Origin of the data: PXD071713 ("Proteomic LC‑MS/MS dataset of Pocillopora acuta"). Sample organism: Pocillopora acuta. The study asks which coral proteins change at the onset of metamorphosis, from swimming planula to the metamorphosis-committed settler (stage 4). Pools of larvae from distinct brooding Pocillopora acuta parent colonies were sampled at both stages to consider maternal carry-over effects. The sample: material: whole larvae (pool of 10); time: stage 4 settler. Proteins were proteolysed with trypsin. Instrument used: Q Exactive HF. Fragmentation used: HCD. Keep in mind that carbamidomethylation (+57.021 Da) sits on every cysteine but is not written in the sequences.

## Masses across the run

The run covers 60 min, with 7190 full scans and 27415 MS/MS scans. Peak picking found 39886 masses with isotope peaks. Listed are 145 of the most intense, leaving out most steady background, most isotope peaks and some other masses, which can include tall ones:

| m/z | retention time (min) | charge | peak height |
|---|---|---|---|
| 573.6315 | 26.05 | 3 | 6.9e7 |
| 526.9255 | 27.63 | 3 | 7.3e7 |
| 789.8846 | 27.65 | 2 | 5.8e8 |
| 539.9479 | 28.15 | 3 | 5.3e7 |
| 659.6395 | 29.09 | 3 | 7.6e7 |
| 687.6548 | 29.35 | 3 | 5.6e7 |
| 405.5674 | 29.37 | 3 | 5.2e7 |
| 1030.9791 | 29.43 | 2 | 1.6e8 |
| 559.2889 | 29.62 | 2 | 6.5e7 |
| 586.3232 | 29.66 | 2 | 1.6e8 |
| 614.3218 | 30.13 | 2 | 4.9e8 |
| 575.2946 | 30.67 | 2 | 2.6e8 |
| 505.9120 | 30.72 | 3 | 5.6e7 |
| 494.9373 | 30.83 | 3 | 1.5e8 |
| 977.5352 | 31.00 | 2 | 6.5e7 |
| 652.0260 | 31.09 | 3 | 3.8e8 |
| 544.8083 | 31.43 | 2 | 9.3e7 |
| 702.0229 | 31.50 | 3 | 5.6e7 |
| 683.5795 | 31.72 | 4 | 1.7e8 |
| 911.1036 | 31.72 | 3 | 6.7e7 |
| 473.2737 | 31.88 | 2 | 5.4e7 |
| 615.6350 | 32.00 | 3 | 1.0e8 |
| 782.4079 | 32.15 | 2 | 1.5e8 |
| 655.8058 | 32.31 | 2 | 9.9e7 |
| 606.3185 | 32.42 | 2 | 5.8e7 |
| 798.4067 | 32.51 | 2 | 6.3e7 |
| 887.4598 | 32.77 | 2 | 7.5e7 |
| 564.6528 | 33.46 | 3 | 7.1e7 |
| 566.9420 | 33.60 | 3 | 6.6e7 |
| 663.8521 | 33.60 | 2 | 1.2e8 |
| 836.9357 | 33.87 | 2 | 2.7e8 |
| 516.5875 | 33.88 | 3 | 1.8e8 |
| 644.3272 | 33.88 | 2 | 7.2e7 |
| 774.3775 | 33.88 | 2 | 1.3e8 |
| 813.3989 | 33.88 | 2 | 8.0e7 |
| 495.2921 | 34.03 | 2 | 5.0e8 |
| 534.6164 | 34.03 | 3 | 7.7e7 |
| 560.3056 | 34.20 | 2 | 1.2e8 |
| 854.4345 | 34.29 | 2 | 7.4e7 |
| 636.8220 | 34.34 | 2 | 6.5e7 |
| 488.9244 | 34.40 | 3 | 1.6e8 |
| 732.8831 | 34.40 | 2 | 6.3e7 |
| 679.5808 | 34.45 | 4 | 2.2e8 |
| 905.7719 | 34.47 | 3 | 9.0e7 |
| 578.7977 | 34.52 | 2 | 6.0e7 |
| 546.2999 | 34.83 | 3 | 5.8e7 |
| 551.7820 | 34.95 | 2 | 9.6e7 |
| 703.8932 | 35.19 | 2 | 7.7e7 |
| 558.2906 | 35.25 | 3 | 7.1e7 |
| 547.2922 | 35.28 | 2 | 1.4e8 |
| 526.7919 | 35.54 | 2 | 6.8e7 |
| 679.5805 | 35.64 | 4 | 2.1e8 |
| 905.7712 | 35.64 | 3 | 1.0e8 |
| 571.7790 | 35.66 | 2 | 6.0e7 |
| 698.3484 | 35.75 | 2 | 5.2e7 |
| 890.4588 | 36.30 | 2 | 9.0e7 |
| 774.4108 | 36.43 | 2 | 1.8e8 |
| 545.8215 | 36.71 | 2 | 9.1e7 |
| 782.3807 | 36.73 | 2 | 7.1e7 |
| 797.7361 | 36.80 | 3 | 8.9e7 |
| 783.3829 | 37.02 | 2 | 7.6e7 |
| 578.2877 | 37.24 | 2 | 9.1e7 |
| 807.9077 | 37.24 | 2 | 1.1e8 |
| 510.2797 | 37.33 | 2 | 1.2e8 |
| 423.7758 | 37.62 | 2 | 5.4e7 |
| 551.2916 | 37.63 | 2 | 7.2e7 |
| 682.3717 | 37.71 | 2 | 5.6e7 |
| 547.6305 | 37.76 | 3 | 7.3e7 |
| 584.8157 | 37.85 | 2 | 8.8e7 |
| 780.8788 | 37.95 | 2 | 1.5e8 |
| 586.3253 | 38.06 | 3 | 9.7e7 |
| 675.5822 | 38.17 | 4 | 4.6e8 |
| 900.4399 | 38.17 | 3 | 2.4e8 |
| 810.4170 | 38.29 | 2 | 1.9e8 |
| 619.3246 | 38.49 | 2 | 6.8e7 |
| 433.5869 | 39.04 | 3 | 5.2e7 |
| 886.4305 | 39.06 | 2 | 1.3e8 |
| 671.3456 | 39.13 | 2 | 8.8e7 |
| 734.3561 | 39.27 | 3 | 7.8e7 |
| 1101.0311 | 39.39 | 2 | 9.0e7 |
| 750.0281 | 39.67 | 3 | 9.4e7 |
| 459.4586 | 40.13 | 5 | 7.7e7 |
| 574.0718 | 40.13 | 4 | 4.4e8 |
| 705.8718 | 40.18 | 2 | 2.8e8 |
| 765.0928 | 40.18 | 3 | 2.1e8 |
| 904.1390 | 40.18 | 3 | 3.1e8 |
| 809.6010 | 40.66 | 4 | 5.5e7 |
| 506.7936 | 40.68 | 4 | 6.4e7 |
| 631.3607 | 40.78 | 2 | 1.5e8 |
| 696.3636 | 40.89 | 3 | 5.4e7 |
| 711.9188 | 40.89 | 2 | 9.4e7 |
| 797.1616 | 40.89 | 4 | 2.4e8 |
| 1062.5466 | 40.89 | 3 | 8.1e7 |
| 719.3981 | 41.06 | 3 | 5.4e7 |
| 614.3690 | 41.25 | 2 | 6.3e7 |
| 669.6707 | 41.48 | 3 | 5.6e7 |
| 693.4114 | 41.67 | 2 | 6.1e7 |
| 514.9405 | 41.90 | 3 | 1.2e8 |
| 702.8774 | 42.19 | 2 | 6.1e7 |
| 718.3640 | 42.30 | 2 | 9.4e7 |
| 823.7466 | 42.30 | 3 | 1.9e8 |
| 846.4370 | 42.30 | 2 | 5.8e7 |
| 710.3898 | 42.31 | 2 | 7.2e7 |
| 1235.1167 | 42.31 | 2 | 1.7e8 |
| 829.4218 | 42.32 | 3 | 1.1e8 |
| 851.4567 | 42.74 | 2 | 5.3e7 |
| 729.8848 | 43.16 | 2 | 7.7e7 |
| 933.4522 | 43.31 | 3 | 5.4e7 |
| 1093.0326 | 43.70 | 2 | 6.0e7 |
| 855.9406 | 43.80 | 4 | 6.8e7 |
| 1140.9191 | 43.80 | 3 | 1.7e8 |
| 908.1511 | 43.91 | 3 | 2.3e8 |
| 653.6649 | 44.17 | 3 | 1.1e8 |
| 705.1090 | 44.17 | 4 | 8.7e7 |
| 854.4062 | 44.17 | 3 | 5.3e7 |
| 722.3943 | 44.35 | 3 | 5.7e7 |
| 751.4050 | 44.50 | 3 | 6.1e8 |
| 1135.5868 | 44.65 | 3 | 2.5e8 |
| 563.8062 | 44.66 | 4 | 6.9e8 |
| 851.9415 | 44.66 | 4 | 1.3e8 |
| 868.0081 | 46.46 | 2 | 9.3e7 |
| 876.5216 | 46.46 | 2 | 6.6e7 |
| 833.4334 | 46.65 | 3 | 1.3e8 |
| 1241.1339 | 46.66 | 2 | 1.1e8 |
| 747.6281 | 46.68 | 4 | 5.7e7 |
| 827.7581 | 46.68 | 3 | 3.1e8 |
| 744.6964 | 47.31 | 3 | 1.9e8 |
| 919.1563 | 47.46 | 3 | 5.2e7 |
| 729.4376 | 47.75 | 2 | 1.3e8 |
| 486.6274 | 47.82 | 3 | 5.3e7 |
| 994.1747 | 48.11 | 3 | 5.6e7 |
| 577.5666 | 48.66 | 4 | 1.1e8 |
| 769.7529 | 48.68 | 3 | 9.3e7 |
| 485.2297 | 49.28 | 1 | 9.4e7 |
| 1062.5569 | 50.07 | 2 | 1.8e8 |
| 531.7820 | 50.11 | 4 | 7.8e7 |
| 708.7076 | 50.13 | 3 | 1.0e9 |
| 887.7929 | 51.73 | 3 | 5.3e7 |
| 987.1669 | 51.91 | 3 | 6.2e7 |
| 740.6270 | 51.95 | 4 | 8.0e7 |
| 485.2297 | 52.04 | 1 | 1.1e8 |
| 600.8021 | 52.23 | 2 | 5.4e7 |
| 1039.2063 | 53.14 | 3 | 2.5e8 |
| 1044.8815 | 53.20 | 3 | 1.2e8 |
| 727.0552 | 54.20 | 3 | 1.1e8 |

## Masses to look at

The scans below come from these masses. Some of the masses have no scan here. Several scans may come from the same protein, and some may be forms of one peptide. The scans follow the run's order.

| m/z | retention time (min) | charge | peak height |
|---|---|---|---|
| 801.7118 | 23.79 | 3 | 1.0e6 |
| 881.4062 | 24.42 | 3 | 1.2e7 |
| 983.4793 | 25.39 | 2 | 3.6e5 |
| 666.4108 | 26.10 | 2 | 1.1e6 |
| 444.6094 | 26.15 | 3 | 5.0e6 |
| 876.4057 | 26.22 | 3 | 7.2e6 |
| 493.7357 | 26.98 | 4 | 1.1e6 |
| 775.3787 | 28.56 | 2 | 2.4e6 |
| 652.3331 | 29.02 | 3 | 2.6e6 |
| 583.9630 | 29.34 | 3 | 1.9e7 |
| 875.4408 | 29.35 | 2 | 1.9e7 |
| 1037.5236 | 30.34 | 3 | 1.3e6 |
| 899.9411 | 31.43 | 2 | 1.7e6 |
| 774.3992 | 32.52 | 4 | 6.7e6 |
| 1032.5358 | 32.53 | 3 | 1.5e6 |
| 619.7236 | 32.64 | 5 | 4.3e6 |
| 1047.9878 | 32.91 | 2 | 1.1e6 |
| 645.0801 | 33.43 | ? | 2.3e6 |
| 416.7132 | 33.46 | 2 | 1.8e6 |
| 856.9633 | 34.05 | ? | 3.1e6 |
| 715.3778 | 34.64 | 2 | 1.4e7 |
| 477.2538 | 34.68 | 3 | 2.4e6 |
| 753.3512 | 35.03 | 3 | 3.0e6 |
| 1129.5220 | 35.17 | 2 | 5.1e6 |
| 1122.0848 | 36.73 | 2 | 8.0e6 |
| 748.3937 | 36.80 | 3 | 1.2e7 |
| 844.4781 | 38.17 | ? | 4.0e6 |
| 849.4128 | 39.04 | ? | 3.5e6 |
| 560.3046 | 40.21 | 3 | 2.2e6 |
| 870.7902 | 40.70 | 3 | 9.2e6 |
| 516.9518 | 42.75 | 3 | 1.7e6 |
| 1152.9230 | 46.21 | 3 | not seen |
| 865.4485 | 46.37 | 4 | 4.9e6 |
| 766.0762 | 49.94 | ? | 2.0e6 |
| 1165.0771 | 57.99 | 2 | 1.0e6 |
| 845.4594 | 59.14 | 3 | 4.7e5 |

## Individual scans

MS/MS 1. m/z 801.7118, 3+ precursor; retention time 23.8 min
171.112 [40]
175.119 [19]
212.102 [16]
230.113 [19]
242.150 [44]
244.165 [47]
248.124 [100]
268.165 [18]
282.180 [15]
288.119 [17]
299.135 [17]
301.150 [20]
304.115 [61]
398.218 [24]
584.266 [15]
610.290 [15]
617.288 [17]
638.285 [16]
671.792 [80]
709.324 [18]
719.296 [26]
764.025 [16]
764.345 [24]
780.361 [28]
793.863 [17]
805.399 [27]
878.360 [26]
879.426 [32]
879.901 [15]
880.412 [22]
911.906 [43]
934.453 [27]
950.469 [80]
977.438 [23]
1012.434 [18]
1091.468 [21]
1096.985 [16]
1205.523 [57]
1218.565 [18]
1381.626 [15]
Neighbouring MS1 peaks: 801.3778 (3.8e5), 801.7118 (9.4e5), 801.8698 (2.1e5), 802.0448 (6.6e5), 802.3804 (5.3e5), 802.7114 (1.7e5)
Ranking:
- LPAVAEPEAESM[+15.9949]EVEGQEDKTK (0.60)
Source protein: a variant or close relative of Uncharacterized protein (pdam_00016344, A0A3M6TU27, Pocillopora damicornis), if the peptide is right
Identified fragments: 911.906 [y16²⁺]; 805.399 [y7]; 934.453 [y8]; 1096.985 [y20²⁺]; 879.901 [y16-CH4SO²⁺]; 282.180 [b3]

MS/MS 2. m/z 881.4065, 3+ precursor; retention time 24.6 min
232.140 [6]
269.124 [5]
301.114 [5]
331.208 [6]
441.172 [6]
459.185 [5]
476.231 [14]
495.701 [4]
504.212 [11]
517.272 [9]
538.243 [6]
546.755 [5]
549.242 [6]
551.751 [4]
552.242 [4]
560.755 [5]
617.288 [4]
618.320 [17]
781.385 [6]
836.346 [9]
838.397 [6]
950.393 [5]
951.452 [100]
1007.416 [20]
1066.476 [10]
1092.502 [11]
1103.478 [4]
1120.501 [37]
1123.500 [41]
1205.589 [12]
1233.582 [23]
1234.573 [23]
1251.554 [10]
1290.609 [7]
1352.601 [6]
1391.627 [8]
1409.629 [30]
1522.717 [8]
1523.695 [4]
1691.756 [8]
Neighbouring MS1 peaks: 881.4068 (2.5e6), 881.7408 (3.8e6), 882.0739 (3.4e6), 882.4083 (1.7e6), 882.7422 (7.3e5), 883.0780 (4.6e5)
Ranking:
- GYRGDTGENGLIGTQGDP[+15.9949]GYTGEVGR (0.75)
Source protein: Fibrillar collagen NC1 domain-containing protein (pdam_00004432, A0A3M6URR0, Pocillopora damicornis), if the peptide is right
Identified fragments: 951.452 [y9]; 1123.500 [y11]; 1120.501 [b11]; 1409.629 [y14]; 1233.582 [b12]; 1007.416 [b10]; 618.320 [y6]; 476.231 [y9²⁺]; 1205.589 [a12]; 1092.502 [a11]; 504.212 [b10²⁺]; 1251.554 [y12]; 1066.476 [y10]; 517.272 [y5]; 836.346 [b8]; 1691.756 [b17]; 1522.717 [y15]; 1391.627 [y14-H2O]; 1290.609 [b13]; 838.397 [y8]; 331.208 [y3]; 781.385 [y7]; 549.242 [b5]; 232.140 [y2]; 1352.601 [y13]; 301.114 [internal-GEN]; 560.755 [b11²⁺]; 950.393 [b9]; 617.288 [b12²⁺]; 1103.478 [b11-NH3]; 495.701 [b10-NH3²⁺]; 551.751 [b11-H2O²⁺]; 552.242 [b11-NH3²⁺]

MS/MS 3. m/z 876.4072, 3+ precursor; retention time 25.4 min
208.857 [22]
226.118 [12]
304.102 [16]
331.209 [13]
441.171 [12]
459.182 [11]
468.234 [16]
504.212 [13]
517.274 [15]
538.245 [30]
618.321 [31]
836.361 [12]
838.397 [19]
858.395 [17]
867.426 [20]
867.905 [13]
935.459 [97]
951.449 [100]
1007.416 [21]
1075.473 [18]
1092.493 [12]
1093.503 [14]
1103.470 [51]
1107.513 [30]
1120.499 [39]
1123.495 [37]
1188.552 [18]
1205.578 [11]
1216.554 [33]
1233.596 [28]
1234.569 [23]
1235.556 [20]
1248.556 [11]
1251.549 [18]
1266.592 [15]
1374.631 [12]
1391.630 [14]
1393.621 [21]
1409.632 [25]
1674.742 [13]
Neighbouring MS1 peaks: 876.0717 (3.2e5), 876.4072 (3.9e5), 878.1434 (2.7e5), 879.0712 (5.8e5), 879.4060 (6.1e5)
Ranking:
- GYRGDTGENGLIGTQGDPGYTGEVGR picked at isotope +1 (0.90)
Source protein: Fibrillar collagen NC1 domain-containing protein (pdam_00004432, A0A3M6URR0, Pocillopora damicornis)
Identified fragments: 951.449 [y19-H2O²⁺]; 935.459 [y9]; 1103.470 [b11-NH3]; 1120.499 [b11]; 1216.554 [b12-NH3]; 618.321 [y6]; 1107.513 [y11]; 1233.596 [b12]; 1007.416 [b10]; 1393.621 [y14]; 1235.556 [y12]; 838.397 [y8]; 1075.473 [b22-NH3²⁺]; 468.234 [y9²⁺]; 517.274 [y5]; 1391.630 [b14]; 504.212 [b10²⁺]; 331.209 [y3]; 1674.742 [b17-NH3]; 1374.631 [b14-NH3]; 836.361 [b8]

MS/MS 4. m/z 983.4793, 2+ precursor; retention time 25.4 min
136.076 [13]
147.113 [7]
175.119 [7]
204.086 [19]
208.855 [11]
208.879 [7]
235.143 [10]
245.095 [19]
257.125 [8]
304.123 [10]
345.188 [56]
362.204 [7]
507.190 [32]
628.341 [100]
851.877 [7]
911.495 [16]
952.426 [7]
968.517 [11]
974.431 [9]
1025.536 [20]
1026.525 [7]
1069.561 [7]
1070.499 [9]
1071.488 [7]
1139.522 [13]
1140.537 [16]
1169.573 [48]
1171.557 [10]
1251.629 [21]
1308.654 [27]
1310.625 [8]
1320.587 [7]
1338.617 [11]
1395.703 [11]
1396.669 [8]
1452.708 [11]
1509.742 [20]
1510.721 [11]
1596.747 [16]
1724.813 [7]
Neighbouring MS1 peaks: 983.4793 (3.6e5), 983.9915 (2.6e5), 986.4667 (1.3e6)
Ranking:
- GAIGASGGSGPEGGP[+15.9949]GLP[+15.9949]GLP[+15.9949]GR (0.70)
Source protein: Fibrillar collagen NC1 domain-containing protein (pdam_00004432, A0A3M6URR0, Pocillopora damicornis), if the peptide is right
Identified fragments: 628.341 [y6]; 345.188 [y3]; 1308.654 [y14]; 1251.629 [y13]; 1025.536 [y11]; 911.495 [y9]; 1596.747 [y18]; 1452.708 [y16]; 1338.617 [b17]; 968.517 [y10]; 1310.625 [a17]; 1724.813 [y20]; 175.119 [y1]

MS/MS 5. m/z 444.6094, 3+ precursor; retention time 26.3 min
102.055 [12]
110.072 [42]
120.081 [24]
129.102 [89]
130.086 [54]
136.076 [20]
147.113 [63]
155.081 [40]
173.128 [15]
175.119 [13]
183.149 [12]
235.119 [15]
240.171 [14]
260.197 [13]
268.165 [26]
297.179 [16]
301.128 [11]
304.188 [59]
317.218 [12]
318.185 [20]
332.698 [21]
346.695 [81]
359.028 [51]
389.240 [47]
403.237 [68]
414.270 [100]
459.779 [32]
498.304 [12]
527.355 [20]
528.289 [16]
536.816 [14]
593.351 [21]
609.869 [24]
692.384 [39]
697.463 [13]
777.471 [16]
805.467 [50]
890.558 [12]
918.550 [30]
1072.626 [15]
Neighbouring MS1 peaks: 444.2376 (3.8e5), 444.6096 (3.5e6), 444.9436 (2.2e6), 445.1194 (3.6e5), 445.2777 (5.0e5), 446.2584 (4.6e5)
Ranking:
- ILRDHGIIPGIK (0.99)
Source protein: Fructose-bisphosphate aldolase (pdam_00014194, A0A3M6V532, Pocillopora damicornis)
Identified fragments: 414.270 [y4]; 129.102 [y1-H2O]; 346.695 [b6²⁺]; 403.237 [b7²⁺]; 147.113 [y1]; 130.086 [y1-NH3]; 805.467 [b7]; 110.072 [H immonium]; 155.081 [internal-PG]; 692.384 [b6]; 459.779 [b8²⁺]; 918.550 [b8]; 268.165 [internal-IPG]; 609.869 [y11²⁺]; 527.355 [y5]; 318.185 [b5²⁺]; 777.471 [a7]; 1072.626 [b10]; 536.816 [b10²⁺]; 260.197 [y2]; 697.463 [y7]; 890.558 [a8]; 317.218 [y3]; 498.304 [b4]

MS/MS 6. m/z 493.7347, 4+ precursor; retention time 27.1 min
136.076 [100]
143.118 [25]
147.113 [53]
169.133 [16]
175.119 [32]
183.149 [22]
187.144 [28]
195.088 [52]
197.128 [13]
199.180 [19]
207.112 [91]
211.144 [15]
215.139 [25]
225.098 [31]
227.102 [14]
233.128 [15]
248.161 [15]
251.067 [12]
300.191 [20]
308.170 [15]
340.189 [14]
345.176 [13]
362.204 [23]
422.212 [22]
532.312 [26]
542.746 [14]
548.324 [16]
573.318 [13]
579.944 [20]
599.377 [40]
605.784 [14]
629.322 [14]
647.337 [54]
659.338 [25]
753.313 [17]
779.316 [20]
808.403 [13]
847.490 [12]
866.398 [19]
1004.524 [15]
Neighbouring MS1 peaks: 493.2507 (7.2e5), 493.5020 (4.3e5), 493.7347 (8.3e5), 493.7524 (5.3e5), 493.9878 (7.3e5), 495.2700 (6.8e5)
Ranking:
- SFSHEAVKDYYDHFVK (0.90)
Source protein: Cytochrome P450 (pdam_00005775, A0A3M6UV66, Pocillopora damicornis)
Identified fragments: 136.076 [Y immonium]; 207.112 [a2]; 147.113 [y1]; 579.944 [y14³⁺]; 808.403 [y6]; 197.128 [y3²⁺]
Looks chimeric with: GHINSDEIKDTIDGLNTK (4+, m/z 493.25): 195.088 [b2]; 248.161 [y2]; 308.170 [b3]; 362.204 [y3]; 422.212 [b4]; 532.312 [y5]; 647.337 [y6]; 753.313 [b7]; 866.398 [b8]

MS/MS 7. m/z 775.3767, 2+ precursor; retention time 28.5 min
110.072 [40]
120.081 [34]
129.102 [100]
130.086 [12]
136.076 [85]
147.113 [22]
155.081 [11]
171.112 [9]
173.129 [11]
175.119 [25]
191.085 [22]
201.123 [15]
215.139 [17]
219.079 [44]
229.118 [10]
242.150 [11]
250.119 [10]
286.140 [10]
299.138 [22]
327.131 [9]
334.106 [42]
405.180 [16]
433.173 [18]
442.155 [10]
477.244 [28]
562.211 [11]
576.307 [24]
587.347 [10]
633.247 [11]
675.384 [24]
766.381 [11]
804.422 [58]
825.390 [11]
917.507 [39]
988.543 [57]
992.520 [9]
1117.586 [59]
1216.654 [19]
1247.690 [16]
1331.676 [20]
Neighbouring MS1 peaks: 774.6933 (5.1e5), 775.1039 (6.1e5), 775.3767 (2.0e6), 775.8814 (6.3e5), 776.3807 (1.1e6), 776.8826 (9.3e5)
Ranking:
- M[+15.9949]ADVEAIEVVGGSTR (0.99)
Source protein: Uncharacterized protein (pdam_00016344, A0A3M6TU27, Pocillopora damicornis)
Identified fragments: 1117.586 [y11]; 804.422 [y8]; 988.543 [y10]; 219.079 [b2]; 334.106 [b3]; 917.507 [y9]; 477.244 [y5]; 175.119 [y1]; 576.307 [y6]; 675.384 [y7]; 191.085 [a2]; 1331.676 [y13]; 1216.654 [y12]; 433.173 [b4]; 405.180 [a4]; 201.123 [internal-VE-CO]; 633.247 [b6]; 766.381 [parent-H2O²⁺]; 155.081 [b2-CH4SO]; 562.211 [b5]; 229.118 [internal-VE]; 286.140 [internal-ADV]

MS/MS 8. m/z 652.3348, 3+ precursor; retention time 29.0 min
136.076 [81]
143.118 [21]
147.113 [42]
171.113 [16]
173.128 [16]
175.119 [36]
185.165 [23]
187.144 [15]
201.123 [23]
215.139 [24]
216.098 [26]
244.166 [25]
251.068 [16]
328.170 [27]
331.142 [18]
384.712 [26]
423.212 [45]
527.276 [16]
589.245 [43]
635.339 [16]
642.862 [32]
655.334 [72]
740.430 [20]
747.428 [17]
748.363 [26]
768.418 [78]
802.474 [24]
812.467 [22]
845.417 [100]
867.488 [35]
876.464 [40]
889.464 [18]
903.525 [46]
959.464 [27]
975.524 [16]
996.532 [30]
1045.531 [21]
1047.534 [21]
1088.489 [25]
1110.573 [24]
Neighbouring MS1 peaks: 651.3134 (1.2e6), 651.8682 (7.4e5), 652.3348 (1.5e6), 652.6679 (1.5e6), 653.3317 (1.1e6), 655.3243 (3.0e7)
Ranking:
- RLPCQLVENPGDCIGVK (0.99)
Source protein: Uncharacterized protein (pdam_00016344, A0A3M6TU27, Pocillopora damicornis)
Identified fragments: 845.417 [y8]; 768.418 [b6]; 655.334 [b5]; 423.212 [y8²⁺]; 147.113 [y1]; 175.119 [b3-H2O²⁺]; 867.488 [b7]; 996.532 [b8]; 328.170 [b5²⁺]; 959.464 [y9]; 748.363 [y7]; 384.712 [b6²⁺]; 1110.573 [b9]; 143.118 [internal-IG-CO]; 331.142 [internal-CIG]; 171.113 [internal-IG]; 527.276 [b4]

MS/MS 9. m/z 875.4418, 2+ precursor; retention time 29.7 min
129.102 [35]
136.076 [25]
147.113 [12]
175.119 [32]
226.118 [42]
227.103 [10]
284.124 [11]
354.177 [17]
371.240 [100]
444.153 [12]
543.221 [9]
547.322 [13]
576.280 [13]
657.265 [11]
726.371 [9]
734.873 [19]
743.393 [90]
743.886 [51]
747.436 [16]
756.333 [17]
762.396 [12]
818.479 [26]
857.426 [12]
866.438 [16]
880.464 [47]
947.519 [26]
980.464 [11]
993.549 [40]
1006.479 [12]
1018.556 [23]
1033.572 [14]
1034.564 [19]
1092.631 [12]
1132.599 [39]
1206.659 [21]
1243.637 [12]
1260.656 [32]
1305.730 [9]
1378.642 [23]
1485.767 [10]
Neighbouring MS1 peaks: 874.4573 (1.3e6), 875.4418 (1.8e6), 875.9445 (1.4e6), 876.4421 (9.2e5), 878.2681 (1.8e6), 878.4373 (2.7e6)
Ranking:
- YTPQQNAEATVTALSR (0.99)
Source protein: Fructose-bisphosphate aldolase (pdam_00014194, A0A3M6V532, Pocillopora damicornis)
Identified fragments: 743.393 [y14²⁺]; 1132.599 [y11]; 1260.656 [y12]; 175.119 [y1]; 947.519 [y9]; 818.479 [y8]; 136.076 [Y immonium]; 1018.556 [y10]; 734.873 [y14-NH3²⁺]; 354.177 [internal-PQQ]; 747.436 [y7]; 866.438 [parent-H2O²⁺]; 547.322 [y5]; 1243.637 [y12-NH3]; 1485.767 [y14]

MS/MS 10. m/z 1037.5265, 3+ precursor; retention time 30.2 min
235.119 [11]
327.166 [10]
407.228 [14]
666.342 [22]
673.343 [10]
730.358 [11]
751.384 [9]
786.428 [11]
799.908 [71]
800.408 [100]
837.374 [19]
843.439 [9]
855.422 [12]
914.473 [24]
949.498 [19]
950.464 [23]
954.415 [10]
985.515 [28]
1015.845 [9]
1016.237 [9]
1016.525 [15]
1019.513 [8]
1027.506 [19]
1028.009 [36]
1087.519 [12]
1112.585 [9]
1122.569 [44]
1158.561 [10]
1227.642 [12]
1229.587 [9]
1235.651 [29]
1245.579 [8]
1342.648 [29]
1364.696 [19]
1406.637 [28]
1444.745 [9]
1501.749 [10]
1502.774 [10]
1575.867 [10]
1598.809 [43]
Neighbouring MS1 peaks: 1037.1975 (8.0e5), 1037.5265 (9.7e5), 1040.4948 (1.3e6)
Ranking:
- ALVDHHIYLEGTLLKPNM[+15.9949]VTAGQSCPTK picked at isotope +1 (0.55)
Source protein: Fructose-bisphosphate aldolase (pdam_00014194, A0A3M6V532, Pocillopora damicornis), if the peptide is right
Identified fragments: 1342.648 [y13-CH4SO]; 1406.637 [y13]; 666.342 [b12-H2O²⁺]; 949.498 [b8]; 786.428 [b7]; 673.343 [b6]; 1575.867 [b14]; 1444.745 [b13-H2O]

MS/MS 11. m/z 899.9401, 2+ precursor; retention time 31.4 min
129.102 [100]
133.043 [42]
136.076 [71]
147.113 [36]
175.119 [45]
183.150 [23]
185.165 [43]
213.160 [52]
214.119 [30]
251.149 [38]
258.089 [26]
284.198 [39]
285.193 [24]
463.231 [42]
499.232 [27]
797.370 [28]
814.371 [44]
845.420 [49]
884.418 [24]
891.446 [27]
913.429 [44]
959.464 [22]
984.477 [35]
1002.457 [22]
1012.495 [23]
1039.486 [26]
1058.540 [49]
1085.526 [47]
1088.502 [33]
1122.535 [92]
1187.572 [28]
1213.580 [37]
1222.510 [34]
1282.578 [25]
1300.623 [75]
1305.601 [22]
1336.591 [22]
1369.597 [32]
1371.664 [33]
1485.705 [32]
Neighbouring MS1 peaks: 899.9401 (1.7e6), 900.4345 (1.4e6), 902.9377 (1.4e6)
Compared with scan 8, this peptide measures about 156.12 Da lighter. The peaks in common include scan 8's y1, y8 and y9.
Ranking:
- LPCQLVENPGDCIGVK (0.90)
Source protein: Uncharacterized protein (pdam_00016344, A0A3M6TU27, Pocillopora damicornis)
Identified fragments: 129.102 [y1-H2O]; 845.420 [y8]; 133.043 [C(cam) immonium]; 147.113 [y1]; 1088.502 [y10]; 1187.572 [y11]; 499.232 [b4]; 285.193 [y3-H2O]; 183.150 [a2]; 959.464 [y9]
Looks chimeric with: VGGVNASQTAVYEEFAR (2+, m/z 899.44): 175.119 [y1]; 214.119 [b3]; 814.371 [y6]; 984.477 [y8]; 1085.526 [y9]; 1213.580 [y10]; 1300.623 [y11]; 1485.705 [y13]

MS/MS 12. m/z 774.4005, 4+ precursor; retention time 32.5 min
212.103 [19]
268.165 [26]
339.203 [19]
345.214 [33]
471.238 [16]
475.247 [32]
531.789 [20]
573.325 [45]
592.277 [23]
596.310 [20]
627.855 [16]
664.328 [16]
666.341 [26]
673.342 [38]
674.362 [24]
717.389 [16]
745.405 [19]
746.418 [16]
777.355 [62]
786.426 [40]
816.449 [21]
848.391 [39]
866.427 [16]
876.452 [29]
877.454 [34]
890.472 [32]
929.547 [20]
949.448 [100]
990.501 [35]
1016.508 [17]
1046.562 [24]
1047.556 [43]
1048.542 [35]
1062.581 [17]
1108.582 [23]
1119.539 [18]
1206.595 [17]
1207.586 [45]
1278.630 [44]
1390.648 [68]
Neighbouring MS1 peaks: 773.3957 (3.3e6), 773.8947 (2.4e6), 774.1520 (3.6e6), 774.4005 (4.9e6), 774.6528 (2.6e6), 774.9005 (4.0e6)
Ranking:
- ALVDHHIYLEGTLLKPNMVTAGQSCPTK picked at isotope +1 (0.90)
Source protein: Fructose-bisphosphate aldolase (pdam_00014194, A0A3M6V532, Pocillopora damicornis)
Identified fragments: 949.448 [y9]; 1390.648 [y13]; 777.355 [y7]; 786.426 [b7]; 848.391 [y8]; 673.342 [b6]; 345.214 [y3]; 475.247 [b8²⁺]; 666.341 [b12-H2O²⁺]; 592.277 [y5]; 531.789 [b9²⁺]; 596.310 [b10²⁺]; 212.103 [internal-PN]; 1016.508 [y19²⁺]; 1062.581 [b9]; 471.238 [internal-KPNM]

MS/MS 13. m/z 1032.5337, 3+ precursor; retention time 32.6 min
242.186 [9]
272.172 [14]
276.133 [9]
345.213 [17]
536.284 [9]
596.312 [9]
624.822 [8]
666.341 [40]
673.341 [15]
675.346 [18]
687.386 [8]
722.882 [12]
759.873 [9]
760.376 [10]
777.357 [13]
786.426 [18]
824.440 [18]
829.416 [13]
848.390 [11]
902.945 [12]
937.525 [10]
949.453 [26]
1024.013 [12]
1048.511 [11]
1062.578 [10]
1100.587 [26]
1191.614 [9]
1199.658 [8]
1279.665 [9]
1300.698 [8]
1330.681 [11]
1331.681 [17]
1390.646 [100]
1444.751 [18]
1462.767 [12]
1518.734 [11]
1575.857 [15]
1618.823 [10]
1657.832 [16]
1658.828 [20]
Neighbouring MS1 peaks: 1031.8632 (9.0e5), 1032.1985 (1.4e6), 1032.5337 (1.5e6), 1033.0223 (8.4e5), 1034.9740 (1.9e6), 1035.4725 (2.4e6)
Ranking:
- ALVDHHIYLEGTLLKPNMVTAGQSCPTK picked at isotope +2 (0.99)
Source protein: Fructose-bisphosphate aldolase (pdam_00014194, A0A3M6V532, Pocillopora damicornis)
Identified fragments: 1390.646 [y13]; 666.341 [b12-H2O²⁺]; 1444.751 [b13-H2O]; 786.426 [b7]; 675.346 [b12²⁺]; 1331.681 [b12-H2O]; 345.213 [y3]; 1575.857 [b14]; 673.341 [b6]; 777.357 [y7]; 722.882 [b13-H2O²⁺]; 1462.767 [b13]; 848.390 [y8]; 1518.734 [y14]; 1048.511 [y10]; 760.376 [y14²⁺+i]; 1062.578 [b9]; 1191.614 [b10]; 759.873 [y14²⁺]; 596.312 [b10²⁺]; 536.284 [b5]; 242.186 [internal-LK]; 1279.665 [y23²⁺]; 624.822 [b11²⁺]

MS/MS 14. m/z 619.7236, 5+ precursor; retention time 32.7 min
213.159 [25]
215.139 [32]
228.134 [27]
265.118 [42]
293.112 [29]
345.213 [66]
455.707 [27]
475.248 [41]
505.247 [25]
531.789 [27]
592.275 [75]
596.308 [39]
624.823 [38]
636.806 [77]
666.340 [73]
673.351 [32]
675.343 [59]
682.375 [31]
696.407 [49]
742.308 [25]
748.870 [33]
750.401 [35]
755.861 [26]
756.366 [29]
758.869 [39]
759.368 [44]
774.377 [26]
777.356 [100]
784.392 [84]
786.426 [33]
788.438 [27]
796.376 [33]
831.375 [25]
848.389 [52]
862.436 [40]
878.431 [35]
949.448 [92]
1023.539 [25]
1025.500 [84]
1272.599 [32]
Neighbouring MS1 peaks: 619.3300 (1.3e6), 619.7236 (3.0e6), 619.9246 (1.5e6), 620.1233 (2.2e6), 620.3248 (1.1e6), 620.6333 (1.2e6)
Ranking:
- ALVDHHIYLEGTLLKPNMVTAGQSCPTK picked at isotope +1 (0.98)
Source protein: Fructose-bisphosphate aldolase (pdam_00014194, A0A3M6V532, Pocillopora damicornis)
Identified fragments: 777.356 [y7]; 949.448 [y9]; 592.275 [y5]; 666.340 [b12-H2O²⁺]; 345.213 [y3]; 675.343 [b12²⁺]; 848.389 [y8]; 475.248 [b8²⁺]; 596.308 [b10²⁺]; 624.823 [b11²⁺]; 786.426 [b7]; 215.139 [internal-TL]; 673.351 [b6]; 531.789 [b9²⁺]; 788.438 [b14²⁺]; 831.375 [y8-NH3]; 505.247 [y4]; 213.159 [internal-LV]; 1023.539 [b18²⁺]

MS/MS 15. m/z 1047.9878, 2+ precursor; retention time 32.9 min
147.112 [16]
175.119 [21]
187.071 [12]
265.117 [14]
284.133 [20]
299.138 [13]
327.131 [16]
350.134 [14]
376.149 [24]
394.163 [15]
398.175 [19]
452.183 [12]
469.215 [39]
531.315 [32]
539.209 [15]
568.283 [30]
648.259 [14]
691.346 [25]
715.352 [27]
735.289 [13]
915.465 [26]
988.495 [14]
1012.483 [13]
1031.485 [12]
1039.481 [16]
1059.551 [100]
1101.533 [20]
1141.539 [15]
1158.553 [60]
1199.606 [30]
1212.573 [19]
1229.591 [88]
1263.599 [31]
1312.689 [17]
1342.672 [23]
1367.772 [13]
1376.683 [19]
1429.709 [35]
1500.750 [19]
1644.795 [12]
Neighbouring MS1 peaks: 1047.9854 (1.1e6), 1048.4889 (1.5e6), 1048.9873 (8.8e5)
Ranking:
- GEYTGSASIAGGESLFVANHQ (0.99)
Source protein: Fructose-bisphosphate aldolase (pdam_00014194, A0A3M6V532, Pocillopora damicornis)
Identified fragments: 1229.591 [y12]; 1158.553 [y11]; 469.215 [y4]; 1429.709 [y14]; 568.283 [y5]; 715.352 [y6]; 915.465 [y8]; 376.149 [internal-EYT-H2O]; 1342.672 [y13]; 1101.533 [y10]; 284.133 [y2]; 1500.750 [y15]; 398.175 [y3]; 1212.573 [y12-NH3]; 1039.481 [parent-NH3²⁺]; 394.163 [internal-EYT]; 350.134 [b3]; 648.259 [b7-H2O]; 265.117 [internal-YT]; 735.289 [b8-H2O]; 1644.795 [y17]; 187.071 [b2]; 452.183 [y4-NH3]

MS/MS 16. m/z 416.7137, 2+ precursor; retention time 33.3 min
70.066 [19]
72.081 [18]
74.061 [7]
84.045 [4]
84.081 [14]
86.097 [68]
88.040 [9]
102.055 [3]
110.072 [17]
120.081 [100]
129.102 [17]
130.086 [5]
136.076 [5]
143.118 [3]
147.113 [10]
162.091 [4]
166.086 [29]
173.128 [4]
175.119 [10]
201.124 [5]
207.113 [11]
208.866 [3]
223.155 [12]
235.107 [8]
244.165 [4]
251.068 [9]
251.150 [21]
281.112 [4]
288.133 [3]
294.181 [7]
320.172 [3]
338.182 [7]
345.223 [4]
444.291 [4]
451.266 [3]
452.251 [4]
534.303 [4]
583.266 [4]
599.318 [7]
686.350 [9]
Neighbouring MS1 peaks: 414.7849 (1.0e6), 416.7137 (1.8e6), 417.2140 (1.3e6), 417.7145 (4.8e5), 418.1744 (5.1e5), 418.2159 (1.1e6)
Ranking:
- HLSLTDF (0.95)
Source protein: Large ribosomal subunit protein eL14 (pdam_00010304, A0A3M6UCV9, Pocillopora damicornis)
Identified fragments: 120.081 [F immonium]; 86.097 [L/I immonium]; 166.086 [y1]; 251.150 [b2]; 110.072 [H immonium]; 223.155 [a2]; 88.040 [D immonium]; 338.182 [b3]; 74.061 [T immonium]; 201.124 [internal-LS]; 281.112 [y2]; 173.128 [internal-LS-CO]; 534.303 [b5-H2O]; 451.266 [b4]; 320.172 [b3-H2O]

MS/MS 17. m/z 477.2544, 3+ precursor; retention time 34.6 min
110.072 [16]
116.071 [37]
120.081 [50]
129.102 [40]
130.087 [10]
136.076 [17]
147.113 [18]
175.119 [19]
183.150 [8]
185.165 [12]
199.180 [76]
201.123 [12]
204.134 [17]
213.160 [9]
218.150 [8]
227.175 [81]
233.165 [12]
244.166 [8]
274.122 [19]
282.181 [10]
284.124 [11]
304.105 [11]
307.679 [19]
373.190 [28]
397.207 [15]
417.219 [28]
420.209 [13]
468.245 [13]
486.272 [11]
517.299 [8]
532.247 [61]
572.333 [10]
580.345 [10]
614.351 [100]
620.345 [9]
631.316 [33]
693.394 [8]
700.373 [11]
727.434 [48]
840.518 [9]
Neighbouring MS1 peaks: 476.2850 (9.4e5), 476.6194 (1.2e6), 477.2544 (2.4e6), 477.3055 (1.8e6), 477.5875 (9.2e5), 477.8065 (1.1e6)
Ranking:
- LCVIVDVVDQNR (0.99)
Source protein: Large ribosomal subunit protein eL14 (pdam_00010304, A0A3M6UCV9, Pocillopora damicornis)
Identified fragments: 532.247 [y4]; 631.316 [y5]; 417.219 [y3]; 373.190 [b3]; 274.122 [b2]; 175.119 [y1]; 700.373 [b6]; 486.272 [b4]

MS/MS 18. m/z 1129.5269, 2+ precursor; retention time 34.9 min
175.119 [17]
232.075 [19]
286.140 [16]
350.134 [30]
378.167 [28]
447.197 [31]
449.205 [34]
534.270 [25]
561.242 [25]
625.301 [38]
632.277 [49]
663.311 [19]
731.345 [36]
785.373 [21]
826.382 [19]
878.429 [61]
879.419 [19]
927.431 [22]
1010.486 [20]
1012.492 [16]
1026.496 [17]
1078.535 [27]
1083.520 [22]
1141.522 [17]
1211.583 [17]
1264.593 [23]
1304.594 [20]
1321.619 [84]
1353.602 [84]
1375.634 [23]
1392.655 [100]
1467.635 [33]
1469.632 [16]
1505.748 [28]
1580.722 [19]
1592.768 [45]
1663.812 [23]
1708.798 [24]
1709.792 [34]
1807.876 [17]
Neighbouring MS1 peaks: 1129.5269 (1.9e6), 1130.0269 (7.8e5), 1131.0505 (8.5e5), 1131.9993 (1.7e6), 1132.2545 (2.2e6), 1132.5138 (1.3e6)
Compared with scan 15, the neutral mass is about 163.08 Da heavier. Shared peaks include that scan's b3. Moved by the same mass: that scan's y3 to 561.242 (y4 here), y5 to 731.345 (y6 here), y6 to 878.429 (y7 here), y8 to 1078.535 (y9 here), y10 to 1264.593 (y11 here).
Ranking:
- GEYTGSASIAGGESLFVANHQY (0.99)
Source protein: Fructose-bisphosphate aldolase (pdam_00014194, A0A3M6V532, Pocillopora damicornis)
Identified fragments: 1392.655 [y13]; 1321.619 [y12]; 878.429 [y7]; 632.277 [y5]; 1592.768 [y15]; 731.345 [y6]; 447.197 [y3]; 350.134 [b3]; 1505.748 [y14]; 1078.535 [y9]; 561.242 [y4]; 1375.634 [y13-NH3]; 1663.812 [y16]; 1264.593 [y11]; 1304.594 [y12-NH3]; 1807.876 [y18]

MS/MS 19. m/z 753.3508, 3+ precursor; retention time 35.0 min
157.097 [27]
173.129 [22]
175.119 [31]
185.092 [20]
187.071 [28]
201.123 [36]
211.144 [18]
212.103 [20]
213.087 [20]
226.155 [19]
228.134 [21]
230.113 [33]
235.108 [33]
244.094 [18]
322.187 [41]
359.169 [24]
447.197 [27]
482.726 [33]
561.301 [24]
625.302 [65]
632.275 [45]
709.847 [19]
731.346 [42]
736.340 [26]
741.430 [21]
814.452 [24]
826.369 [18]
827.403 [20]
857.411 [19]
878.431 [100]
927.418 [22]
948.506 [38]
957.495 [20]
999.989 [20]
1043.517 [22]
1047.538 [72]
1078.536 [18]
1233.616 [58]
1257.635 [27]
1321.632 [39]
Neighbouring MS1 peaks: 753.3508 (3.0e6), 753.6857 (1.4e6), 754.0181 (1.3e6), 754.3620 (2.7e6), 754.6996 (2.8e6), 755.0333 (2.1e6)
Same neutral mass as scan 18, in a different charge state and at about the same time. Recurring here: scan 18's y3, y5, y6, y7, y9 and y12.
Ranking:
- GEYTGSASIAGGESLFVANHQY (0.90)
Source protein: Fructose-bisphosphate aldolase (pdam_00014194, A0A3M6V532, Pocillopora damicornis)
Identified fragments: 878.431 [y7]; 632.275 [y5]; 731.346 [y6]; 1321.632 [y12]; 187.071 [b2]; 447.197 [y3]; 244.094 [internal-GGE]; 1078.536 [y9]

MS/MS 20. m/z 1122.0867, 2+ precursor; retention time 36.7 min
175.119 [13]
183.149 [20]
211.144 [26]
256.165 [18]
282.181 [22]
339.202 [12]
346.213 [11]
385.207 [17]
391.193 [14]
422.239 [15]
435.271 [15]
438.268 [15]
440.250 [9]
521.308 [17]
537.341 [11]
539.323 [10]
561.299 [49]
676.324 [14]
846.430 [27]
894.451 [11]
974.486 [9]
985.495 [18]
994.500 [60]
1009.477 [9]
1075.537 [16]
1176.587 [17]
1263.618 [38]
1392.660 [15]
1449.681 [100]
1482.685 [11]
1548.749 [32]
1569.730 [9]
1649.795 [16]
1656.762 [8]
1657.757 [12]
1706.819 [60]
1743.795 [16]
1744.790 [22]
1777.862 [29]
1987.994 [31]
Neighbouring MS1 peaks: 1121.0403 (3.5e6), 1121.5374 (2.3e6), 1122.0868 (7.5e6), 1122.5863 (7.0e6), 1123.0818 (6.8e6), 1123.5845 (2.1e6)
Ranking:
- GVVPLAGTVGESTTQGLDGLSER (0.90)
Source protein: Fructose-bisphosphate aldolase (pdam_00014194, A0A3M6V532, Pocillopora damicornis)
Identified fragments: 1449.681 [y14]; 1706.819 [y17]; 994.500 [y20²⁺]; 561.299 [y5]; 1263.618 [y12]; 1548.749 [y15]; 1987.994 [y20]; 1777.862 [y18]; 846.430 [y8]; 211.144 [internal-PL]; 282.181 [internal-PLA]; 183.149 [internal-PL-CO]; 256.165 [b3]; 985.495 [y20-H2O²⁺]; 1176.587 [y11]; 1075.537 [y10]; 1649.795 [y16]; 1392.660 [y13]; 676.324 [y6]; 391.193 [y3]; 175.119 [y1]; 339.202 [internal-PLAG]; 537.341 [b6]; 440.250 [internal-PLAGT]; 974.486 [y9]

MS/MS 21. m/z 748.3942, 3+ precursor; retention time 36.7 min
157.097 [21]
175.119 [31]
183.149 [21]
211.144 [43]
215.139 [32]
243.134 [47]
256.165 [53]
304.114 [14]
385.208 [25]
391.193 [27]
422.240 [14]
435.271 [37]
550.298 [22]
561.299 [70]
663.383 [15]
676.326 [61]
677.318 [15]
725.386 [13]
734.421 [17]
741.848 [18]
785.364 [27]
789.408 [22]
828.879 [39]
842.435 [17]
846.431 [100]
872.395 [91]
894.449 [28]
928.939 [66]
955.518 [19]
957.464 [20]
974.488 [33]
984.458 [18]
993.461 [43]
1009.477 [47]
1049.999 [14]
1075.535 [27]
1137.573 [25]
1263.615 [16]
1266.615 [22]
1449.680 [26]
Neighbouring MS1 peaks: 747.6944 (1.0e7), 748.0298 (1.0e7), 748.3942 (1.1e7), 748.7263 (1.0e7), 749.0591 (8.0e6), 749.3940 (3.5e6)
Same neutral mass as scan 20, at another charge and at about the same time. The peaks in common include scan 20's y3, y5, y6, y8, y9, y10, y12 and y14.
Ranking:
- GVVPLAGTVGESTTQGLDGLSER (0.90)
Source protein: Fructose-bisphosphate aldolase (pdam_00014194, A0A3M6V532, Pocillopora damicornis)
Identified fragments: 846.431 [y8]; 561.299 [y5]; 676.326 [y6]; 256.165 [b3]; 974.488 [y9]; 175.119 [y1]; 1075.535 [y10]; 391.193 [y3]; 1449.680 [y14]; 789.408 [y7]; 157.097 [b2]; 957.464 [y9-NH3]; 1263.615 [y12]

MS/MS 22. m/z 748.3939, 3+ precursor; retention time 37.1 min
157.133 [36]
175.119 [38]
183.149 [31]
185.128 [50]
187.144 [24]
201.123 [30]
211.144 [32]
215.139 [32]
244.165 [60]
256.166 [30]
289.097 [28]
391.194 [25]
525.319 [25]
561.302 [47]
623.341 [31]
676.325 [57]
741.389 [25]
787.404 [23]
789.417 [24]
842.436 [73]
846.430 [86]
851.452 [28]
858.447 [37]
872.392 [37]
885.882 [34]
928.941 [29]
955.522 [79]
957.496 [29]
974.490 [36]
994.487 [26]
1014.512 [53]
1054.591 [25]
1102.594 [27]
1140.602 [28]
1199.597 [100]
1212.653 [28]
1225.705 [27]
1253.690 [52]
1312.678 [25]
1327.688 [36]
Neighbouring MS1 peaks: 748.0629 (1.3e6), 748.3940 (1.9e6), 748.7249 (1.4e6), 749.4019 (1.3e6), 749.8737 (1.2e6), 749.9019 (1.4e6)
The same precursor as scan 21 and at about the same time. The peaks in common include scan 21's b3, y1, y3, y5, y6, y7, y8 and y9.
Ranking:
- GVVPLAGTVGESTTQGLDGLSER (0.90)
Source protein: Fructose-bisphosphate aldolase (pdam_00014194, A0A3M6V532, Pocillopora damicornis)
Identified fragments: 846.430 [y8]; 676.325 [y6]; 561.302 [y5]; 175.119 [y1]; 974.490 [y9]; 256.166 [b3]; 391.194 [y3]; 789.417 [y7]
Looks chimeric with: ALIGQYEVFVETK (2+, m/z 748.90): 185.128 [b2]; 623.341 [y5]; 851.452 [y7]; 1014.512 [y8]; 1199.597 [y10]; 1312.678 [y11]

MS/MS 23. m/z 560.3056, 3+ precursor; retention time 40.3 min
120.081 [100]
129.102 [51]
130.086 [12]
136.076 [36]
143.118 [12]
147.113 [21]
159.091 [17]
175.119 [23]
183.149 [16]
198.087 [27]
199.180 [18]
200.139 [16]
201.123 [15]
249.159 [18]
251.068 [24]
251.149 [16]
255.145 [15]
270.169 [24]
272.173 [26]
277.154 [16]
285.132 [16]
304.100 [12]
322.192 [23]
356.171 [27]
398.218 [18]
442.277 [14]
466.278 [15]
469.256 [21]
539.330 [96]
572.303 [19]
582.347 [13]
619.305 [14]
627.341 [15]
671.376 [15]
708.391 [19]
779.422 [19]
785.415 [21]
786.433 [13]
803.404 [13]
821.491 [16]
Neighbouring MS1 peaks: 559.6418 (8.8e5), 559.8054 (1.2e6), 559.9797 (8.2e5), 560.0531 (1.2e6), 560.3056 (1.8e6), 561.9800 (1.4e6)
Ranking:
- SIGVEGKNQMIFNLK picked at isotope +1 (0.55)
Source protein: Uncharacterized protein (pdam_00016344, A0A3M6TU27, Pocillopora damicornis), if the peptide is right
Identified fragments: 120.081 [F immonium]; 129.102 [y1-H2O]; 785.415 [b8]; 147.113 [y1]; 201.123 [b2]; 671.376 [b7]; 130.086 [y1-NH3]

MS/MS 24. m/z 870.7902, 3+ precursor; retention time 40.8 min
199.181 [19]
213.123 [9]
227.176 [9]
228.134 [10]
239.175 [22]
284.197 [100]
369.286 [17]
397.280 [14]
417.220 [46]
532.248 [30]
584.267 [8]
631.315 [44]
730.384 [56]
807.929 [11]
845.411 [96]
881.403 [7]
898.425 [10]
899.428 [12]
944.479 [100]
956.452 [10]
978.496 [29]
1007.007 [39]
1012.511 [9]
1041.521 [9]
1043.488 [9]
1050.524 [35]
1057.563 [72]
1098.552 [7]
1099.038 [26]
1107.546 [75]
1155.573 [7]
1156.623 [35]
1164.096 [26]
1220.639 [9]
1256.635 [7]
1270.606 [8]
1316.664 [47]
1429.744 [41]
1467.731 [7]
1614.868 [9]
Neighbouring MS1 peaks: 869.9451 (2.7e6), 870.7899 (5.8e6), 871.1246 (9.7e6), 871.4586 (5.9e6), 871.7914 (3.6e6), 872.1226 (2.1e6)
Against scan 17, the neutral mass is about 1180.61 Da heavier. Recurring here: scan 17's y3, y4 and y5.
Ranking:
- VALINSGPDEGKLCVIVDVVDQNR (0.99)
Source protein: Large ribosomal subunit protein eL14 (pdam_00010304, A0A3M6UCV9, Pocillopora damicornis)
Identified fragments: 944.479 [y8]; 284.197 [b3]; 845.411 [y7]; 1107.546 [y20²⁺]; 1057.563 [y9]; 730.384 [y6]; 1316.664 [y11]; 417.220 [y3]; 631.315 [y5]; 1429.744 [y12]; 1007.007 [y18²⁺]; 1156.623 [y10]; 1050.524 [y19²⁺]; 532.248 [y4]; 978.496 [y17²⁺]; 1164.096 [y21²⁺]; 1099.038 [y20-NH3²⁺]; 199.181 [internal-LI-CO]; 369.286 [a4]; 397.280 [b4]; 807.929 [y14²⁺]; 228.134 [internal-IN]; 227.176 [internal-LI]; 1220.639 [y22²⁺]; 1614.868 [y14]; 1041.521 [y19-H2O²⁺]; 1155.573 [y21-NH3²⁺]

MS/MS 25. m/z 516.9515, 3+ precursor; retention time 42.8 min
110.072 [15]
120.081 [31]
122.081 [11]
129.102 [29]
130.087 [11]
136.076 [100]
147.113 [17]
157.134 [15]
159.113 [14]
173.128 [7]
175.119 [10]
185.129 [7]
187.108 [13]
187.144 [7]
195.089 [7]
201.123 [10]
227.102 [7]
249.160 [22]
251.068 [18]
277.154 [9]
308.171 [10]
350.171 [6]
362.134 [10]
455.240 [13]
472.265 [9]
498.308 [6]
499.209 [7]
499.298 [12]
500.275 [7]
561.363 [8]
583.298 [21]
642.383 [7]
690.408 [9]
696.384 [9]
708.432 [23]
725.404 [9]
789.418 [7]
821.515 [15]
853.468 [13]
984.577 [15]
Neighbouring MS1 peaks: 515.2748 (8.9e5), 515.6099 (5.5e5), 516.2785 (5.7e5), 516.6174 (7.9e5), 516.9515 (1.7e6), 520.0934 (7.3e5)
Ranking:
- HGIFQIYESLLTK (0.99)
Source protein: Adenylate kinase 8 (pdam_00019196, A0A3M6TIS9, Pocillopora damicornis)
Identified fragments: 136.076 [Y immonium]; 120.081 [F immonium]; 129.102 [y1-H2O]; 249.160 [internal-IY-CO]; 583.298 [b5]; 147.113 [y1]; 110.072 [H immonium]; 455.240 [b4]; 853.468 [y7]; 130.087 [y1-NH3]; 201.123 [internal-SL]; 308.171 [b3]; 696.384 [b6]; 690.408 [y6]; 277.154 [internal-IY]; 561.363 [y5]; 195.089 [b2]; 173.128 [internal-SL-CO]

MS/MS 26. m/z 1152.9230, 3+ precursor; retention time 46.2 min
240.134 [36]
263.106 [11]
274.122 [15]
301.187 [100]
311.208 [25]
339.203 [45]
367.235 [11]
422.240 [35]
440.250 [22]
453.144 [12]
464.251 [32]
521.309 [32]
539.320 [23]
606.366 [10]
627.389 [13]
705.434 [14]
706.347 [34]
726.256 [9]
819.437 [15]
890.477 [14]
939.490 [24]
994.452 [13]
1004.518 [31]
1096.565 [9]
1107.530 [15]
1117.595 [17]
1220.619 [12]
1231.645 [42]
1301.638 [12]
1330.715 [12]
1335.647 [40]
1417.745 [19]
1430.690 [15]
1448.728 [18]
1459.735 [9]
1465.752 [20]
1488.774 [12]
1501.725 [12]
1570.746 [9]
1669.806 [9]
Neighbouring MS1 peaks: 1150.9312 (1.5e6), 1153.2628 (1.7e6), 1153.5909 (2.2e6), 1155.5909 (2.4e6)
Ranking:
- TVPAAVPGIVFLSGGQSEEEASVNLNAINQYPGK (0.90)
Source protein: Fructose-bisphosphate aldolase (pdam_00014194, A0A3M6V532, Pocillopora damicornis)
Identified fragments: 301.187 [y3]; 339.203 [internal-VPAA]; 1231.645 [y11]; 240.134 [internal-PAA]; 422.240 [b5-H2O]; 706.347 [y6]; 521.309 [b6-H2O]; 464.251 [y4]; 1004.518 [y9]; 539.320 [b6]; 440.250 [b5]; 1417.745 [y13]; 1117.595 [y10]; 819.437 [y7]; 890.477 [y8]; 627.389 [internal-PGIVFL]; 1330.715 [y12]; 1488.774 [y14]; 367.235 [internal-VPGI]; 1459.735 [y28²⁺]

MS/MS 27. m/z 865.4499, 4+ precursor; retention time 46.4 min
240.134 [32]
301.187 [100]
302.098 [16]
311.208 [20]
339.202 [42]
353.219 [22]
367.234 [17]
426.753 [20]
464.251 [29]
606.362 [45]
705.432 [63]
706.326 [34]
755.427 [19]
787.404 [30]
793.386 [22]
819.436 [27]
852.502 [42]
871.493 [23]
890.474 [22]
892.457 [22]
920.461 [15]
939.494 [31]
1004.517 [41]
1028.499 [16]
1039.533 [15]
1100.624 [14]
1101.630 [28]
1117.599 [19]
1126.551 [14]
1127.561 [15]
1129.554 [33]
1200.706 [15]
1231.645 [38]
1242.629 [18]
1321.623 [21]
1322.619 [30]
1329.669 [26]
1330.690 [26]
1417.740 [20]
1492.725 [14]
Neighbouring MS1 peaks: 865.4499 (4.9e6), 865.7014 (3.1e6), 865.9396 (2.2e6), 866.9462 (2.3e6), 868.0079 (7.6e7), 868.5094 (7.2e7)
Ranking:
- TVPAAVPGIVFLSGGQSEEEASVNLNAINQYPGK picked at isotope +2 (0.90)
Source protein: Fructose-bisphosphate aldolase (pdam_00014194, A0A3M6V532, Pocillopora damicornis)
Identified fragments: 301.187 [y3]; 339.202 [internal-VPAA]; 1004.517 [y9]; 1231.645 [y11]; 240.134 [internal-PAA]; 464.251 [y4]; 819.436 [y7]; 890.474 [y8]; 1417.740 [y13]; 1117.599 [y10]; 367.234 [internal-VPGI]

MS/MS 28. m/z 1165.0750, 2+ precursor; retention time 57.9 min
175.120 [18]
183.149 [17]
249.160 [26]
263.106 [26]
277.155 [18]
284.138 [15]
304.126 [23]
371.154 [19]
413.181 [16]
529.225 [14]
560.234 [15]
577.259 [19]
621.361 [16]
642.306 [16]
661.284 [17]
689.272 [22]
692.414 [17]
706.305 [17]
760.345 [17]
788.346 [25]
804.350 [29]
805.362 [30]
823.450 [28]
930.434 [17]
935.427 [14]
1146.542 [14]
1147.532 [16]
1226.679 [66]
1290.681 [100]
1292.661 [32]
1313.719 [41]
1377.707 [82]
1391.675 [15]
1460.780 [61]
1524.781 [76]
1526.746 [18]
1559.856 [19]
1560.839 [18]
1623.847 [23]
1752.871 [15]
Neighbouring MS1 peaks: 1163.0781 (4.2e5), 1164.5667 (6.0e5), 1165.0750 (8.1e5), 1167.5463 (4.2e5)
Ranking:
- YLGNEEVFSPEQIMAM[+15.9949]LLTK (0.85)
Source protein: Uncharacterized protein (pdam_00016344, A0A3M6TU27, Pocillopora damicornis)
Identified fragments: 1290.681 [y11]; 1377.707 [y12]; 1524.781 [y13]; 1226.679 [y11-CH4SO]; 1460.780 [y13-CH4SO]; 1313.719 [y12-CH4SO]; 805.362 [b7]; 823.450 [y7]; 249.160 [a2]; 788.346 [b7-NH3]; 1623.847 [y14]; 689.272 [b6-NH3]; 577.259 [b5]; 1559.856 [y14-CH4SO]; 277.155 [b2]; 692.414 [y6]; 706.305 [b6]; 621.361 [y5]; 560.234 [b5-NH3]; 1752.871 [y15]; 935.427 [b8-NH3]

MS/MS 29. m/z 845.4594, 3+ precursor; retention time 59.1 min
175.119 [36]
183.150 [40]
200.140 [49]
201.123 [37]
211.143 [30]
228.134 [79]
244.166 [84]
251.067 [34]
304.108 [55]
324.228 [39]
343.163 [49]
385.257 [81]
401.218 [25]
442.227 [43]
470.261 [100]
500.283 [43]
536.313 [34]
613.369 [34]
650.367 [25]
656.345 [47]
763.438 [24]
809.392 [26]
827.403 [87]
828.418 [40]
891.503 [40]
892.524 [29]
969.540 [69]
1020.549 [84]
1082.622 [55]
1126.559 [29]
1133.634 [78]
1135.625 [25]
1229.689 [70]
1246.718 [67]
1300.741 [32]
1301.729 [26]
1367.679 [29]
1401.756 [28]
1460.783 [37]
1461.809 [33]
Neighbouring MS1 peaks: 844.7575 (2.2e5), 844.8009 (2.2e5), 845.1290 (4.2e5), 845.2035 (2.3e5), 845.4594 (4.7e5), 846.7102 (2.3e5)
Ranking:
- ETPILLPFGVVLQDQNLWPEPK picked at isotope +1 (0.60)
Source protein: Cytochrome P450 (pdam_00005775, A0A3M6UV66, Pocillopora damicornis), if the peptide is right
Identified fragments: 470.261 [y4]; 244.166 [y2]; 656.345 [y5]; 536.313 [b5-H2O]; 1367.679 [y11]; 1126.559 [y9]

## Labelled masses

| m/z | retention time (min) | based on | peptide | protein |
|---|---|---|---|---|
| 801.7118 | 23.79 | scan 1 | LPAVAEPEAESM[+15.9949]EVEGQEDKTK (uncertain) | a variant or close relative of Uncharacterized protein (A0A3M6TU27), if the peptide is right |
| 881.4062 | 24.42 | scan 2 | GYRGDTGENGLIGTQGDP[+15.9949]GYTGEVGR (uncertain) | Fibrillar collagen NC1 domain-containing protein (A0A3M6URR0), if the peptide is right |
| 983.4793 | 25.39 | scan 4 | GAIGASGGSGPEGGP[+15.9949]GLP[+15.9949]GLP[+15.9949]GR (uncertain) | Fibrillar collagen NC1 domain-containing protein (A0A3M6URR0), if the peptide is right |
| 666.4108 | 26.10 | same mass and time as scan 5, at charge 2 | ILRDHGIIPGIK | Fructose-bisphosphate aldolase (A0A3M6V532) |
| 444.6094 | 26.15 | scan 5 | ILRDHGIIPGIK | Fructose-bisphosphate aldolase (A0A3M6V532) |
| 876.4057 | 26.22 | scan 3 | GYRGDTGENGLIGTQGDPGYTGEVGR picked at isotope +1 | Fibrillar collagen NC1 domain-containing protein (A0A3M6URR0) |
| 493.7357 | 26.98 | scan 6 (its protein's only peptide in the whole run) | SFSHEAVKDYYDHFVK | Cytochrome P450 (A0A3M6UV66) (rests on one peptide) |
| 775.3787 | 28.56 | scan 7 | M[+15.9949]ADVEAIEVVGGSTR | Uncharacterized protein (A0A3M6TU27) |
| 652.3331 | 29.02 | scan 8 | RLPCQLVENPGDCIGVK | Uncharacterized protein (A0A3M6TU27) |
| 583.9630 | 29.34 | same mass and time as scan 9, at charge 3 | YTPQQNAEATVTALSR | Fructose-bisphosphate aldolase (A0A3M6V532) |
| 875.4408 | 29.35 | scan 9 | YTPQQNAEATVTALSR | Fructose-bisphosphate aldolase (A0A3M6V532) |
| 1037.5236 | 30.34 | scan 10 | ALVDHHIYLEGTLLKPNM[+15.9949]VTAGQSCPTK picked at isotope +1 (uncertain) | Fructose-bisphosphate aldolase (A0A3M6V532), if the peptide is right |
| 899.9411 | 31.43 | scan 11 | LPCQLVENPGDCIGVK | Uncharacterized protein (A0A3M6TU27) |
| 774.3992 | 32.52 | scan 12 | ALVDHHIYLEGTLLKPNMVTAGQSCPTK picked at isotope +1 | Fructose-bisphosphate aldolase (A0A3M6V532) |
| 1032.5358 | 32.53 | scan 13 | ALVDHHIYLEGTLLKPNMVTAGQSCPTK picked at isotope +2 | Fructose-bisphosphate aldolase (A0A3M6V532) |
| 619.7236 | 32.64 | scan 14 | ALVDHHIYLEGTLLKPNMVTAGQSCPTK picked at isotope +1 | Fructose-bisphosphate aldolase (A0A3M6V532) |
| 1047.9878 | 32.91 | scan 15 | GEYTGSASIAGGESLFVANHQ | Fructose-bisphosphate aldolase (A0A3M6V532) |
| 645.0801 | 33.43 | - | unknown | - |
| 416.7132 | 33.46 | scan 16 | HLSLTDF | Large ribosomal subunit protein eL14 (A0A3M6UCV9) |
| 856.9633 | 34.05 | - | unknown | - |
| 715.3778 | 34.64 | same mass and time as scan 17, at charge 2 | LCVIVDVVDQNR | Large ribosomal subunit protein eL14 (A0A3M6UCV9) |
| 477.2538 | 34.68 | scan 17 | LCVIVDVVDQNR | Large ribosomal subunit protein eL14 (A0A3M6UCV9) |
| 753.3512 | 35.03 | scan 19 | GEYTGSASIAGGESLFVANHQY | Fructose-bisphosphate aldolase (A0A3M6V532) |
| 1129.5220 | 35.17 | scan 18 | GEYTGSASIAGGESLFVANHQY | Fructose-bisphosphate aldolase (A0A3M6V532) |
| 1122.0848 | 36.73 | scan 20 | GVVPLAGTVGESTTQGLDGLSER | Fructose-bisphosphate aldolase (A0A3M6V532) |
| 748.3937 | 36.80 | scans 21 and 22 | GVVPLAGTVGESTTQGLDGLSER | Fructose-bisphosphate aldolase (A0A3M6V532) |
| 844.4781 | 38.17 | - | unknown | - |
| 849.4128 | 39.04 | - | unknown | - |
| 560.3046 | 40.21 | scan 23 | SIGVEGKNQMIFNLK picked at isotope +1 (uncertain) | Uncharacterized protein (A0A3M6TU27), if the peptide is right |
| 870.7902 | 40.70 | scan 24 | VALINSGPDEGKLCVIVDVVDQNR | Large ribosomal subunit protein eL14 (A0A3M6UCV9) |
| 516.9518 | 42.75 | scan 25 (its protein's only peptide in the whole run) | HGIFQIYESLLTK | Adenylate kinase 8 (A0A3M6TIS9) (rests on one peptide) |
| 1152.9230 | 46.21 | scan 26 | TVPAAVPGIVFLSGGQSEEEASVNLNAINQYPGK | Fructose-bisphosphate aldolase (A0A3M6V532) |
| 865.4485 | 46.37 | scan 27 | TVPAAVPGIVFLSGGQSEEEASVNLNAINQYPGK picked at isotope +2 | Fructose-bisphosphate aldolase (A0A3M6V532) |
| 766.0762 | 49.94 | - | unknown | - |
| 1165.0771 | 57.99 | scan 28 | YLGNEEVFSPEQIMAM[+15.9949]LLTK | Uncharacterized protein (A0A3M6TU27) |
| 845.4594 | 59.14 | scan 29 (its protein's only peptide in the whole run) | ETPILLPFGVVLQDQNLWPEPK picked at isotope +1 (uncertain) | Cytochrome P450 (A0A3M6UV66), if the peptide is right (rests on one peptide) |

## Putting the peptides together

- Scans 5, 9, 12, 13, 14, 15, 18, 19, 20, 21, 22, 26 and 27: 7 peptides of Fructose-bisphosphate aldolase (pdam_00014194, A0A3M6V532, Pocillopora damicornis). These scans cover residues 94-105, 109-131, 213-290 and 338-359 of its 359 residues. Scan 10 may belong here too.
- Scans 7, 8, 11 and 28: 4 peptides of Uncharacterized protein (pdam_00016344, A0A3M6TU27, Pocillopora damicornis). These scans cover residues 86-102, 105-124 and 295-309 of its 830 residues. Scans 1 and 23 may belong here too.
- Scans 16, 17 and 24: 3 peptides of Large ribosomal subunit protein eL14 (pdam_00010304, A0A3M6UCV9, Pocillopora damicornis). These scans cover residues 12-35 and 54-60 of its 126 residues.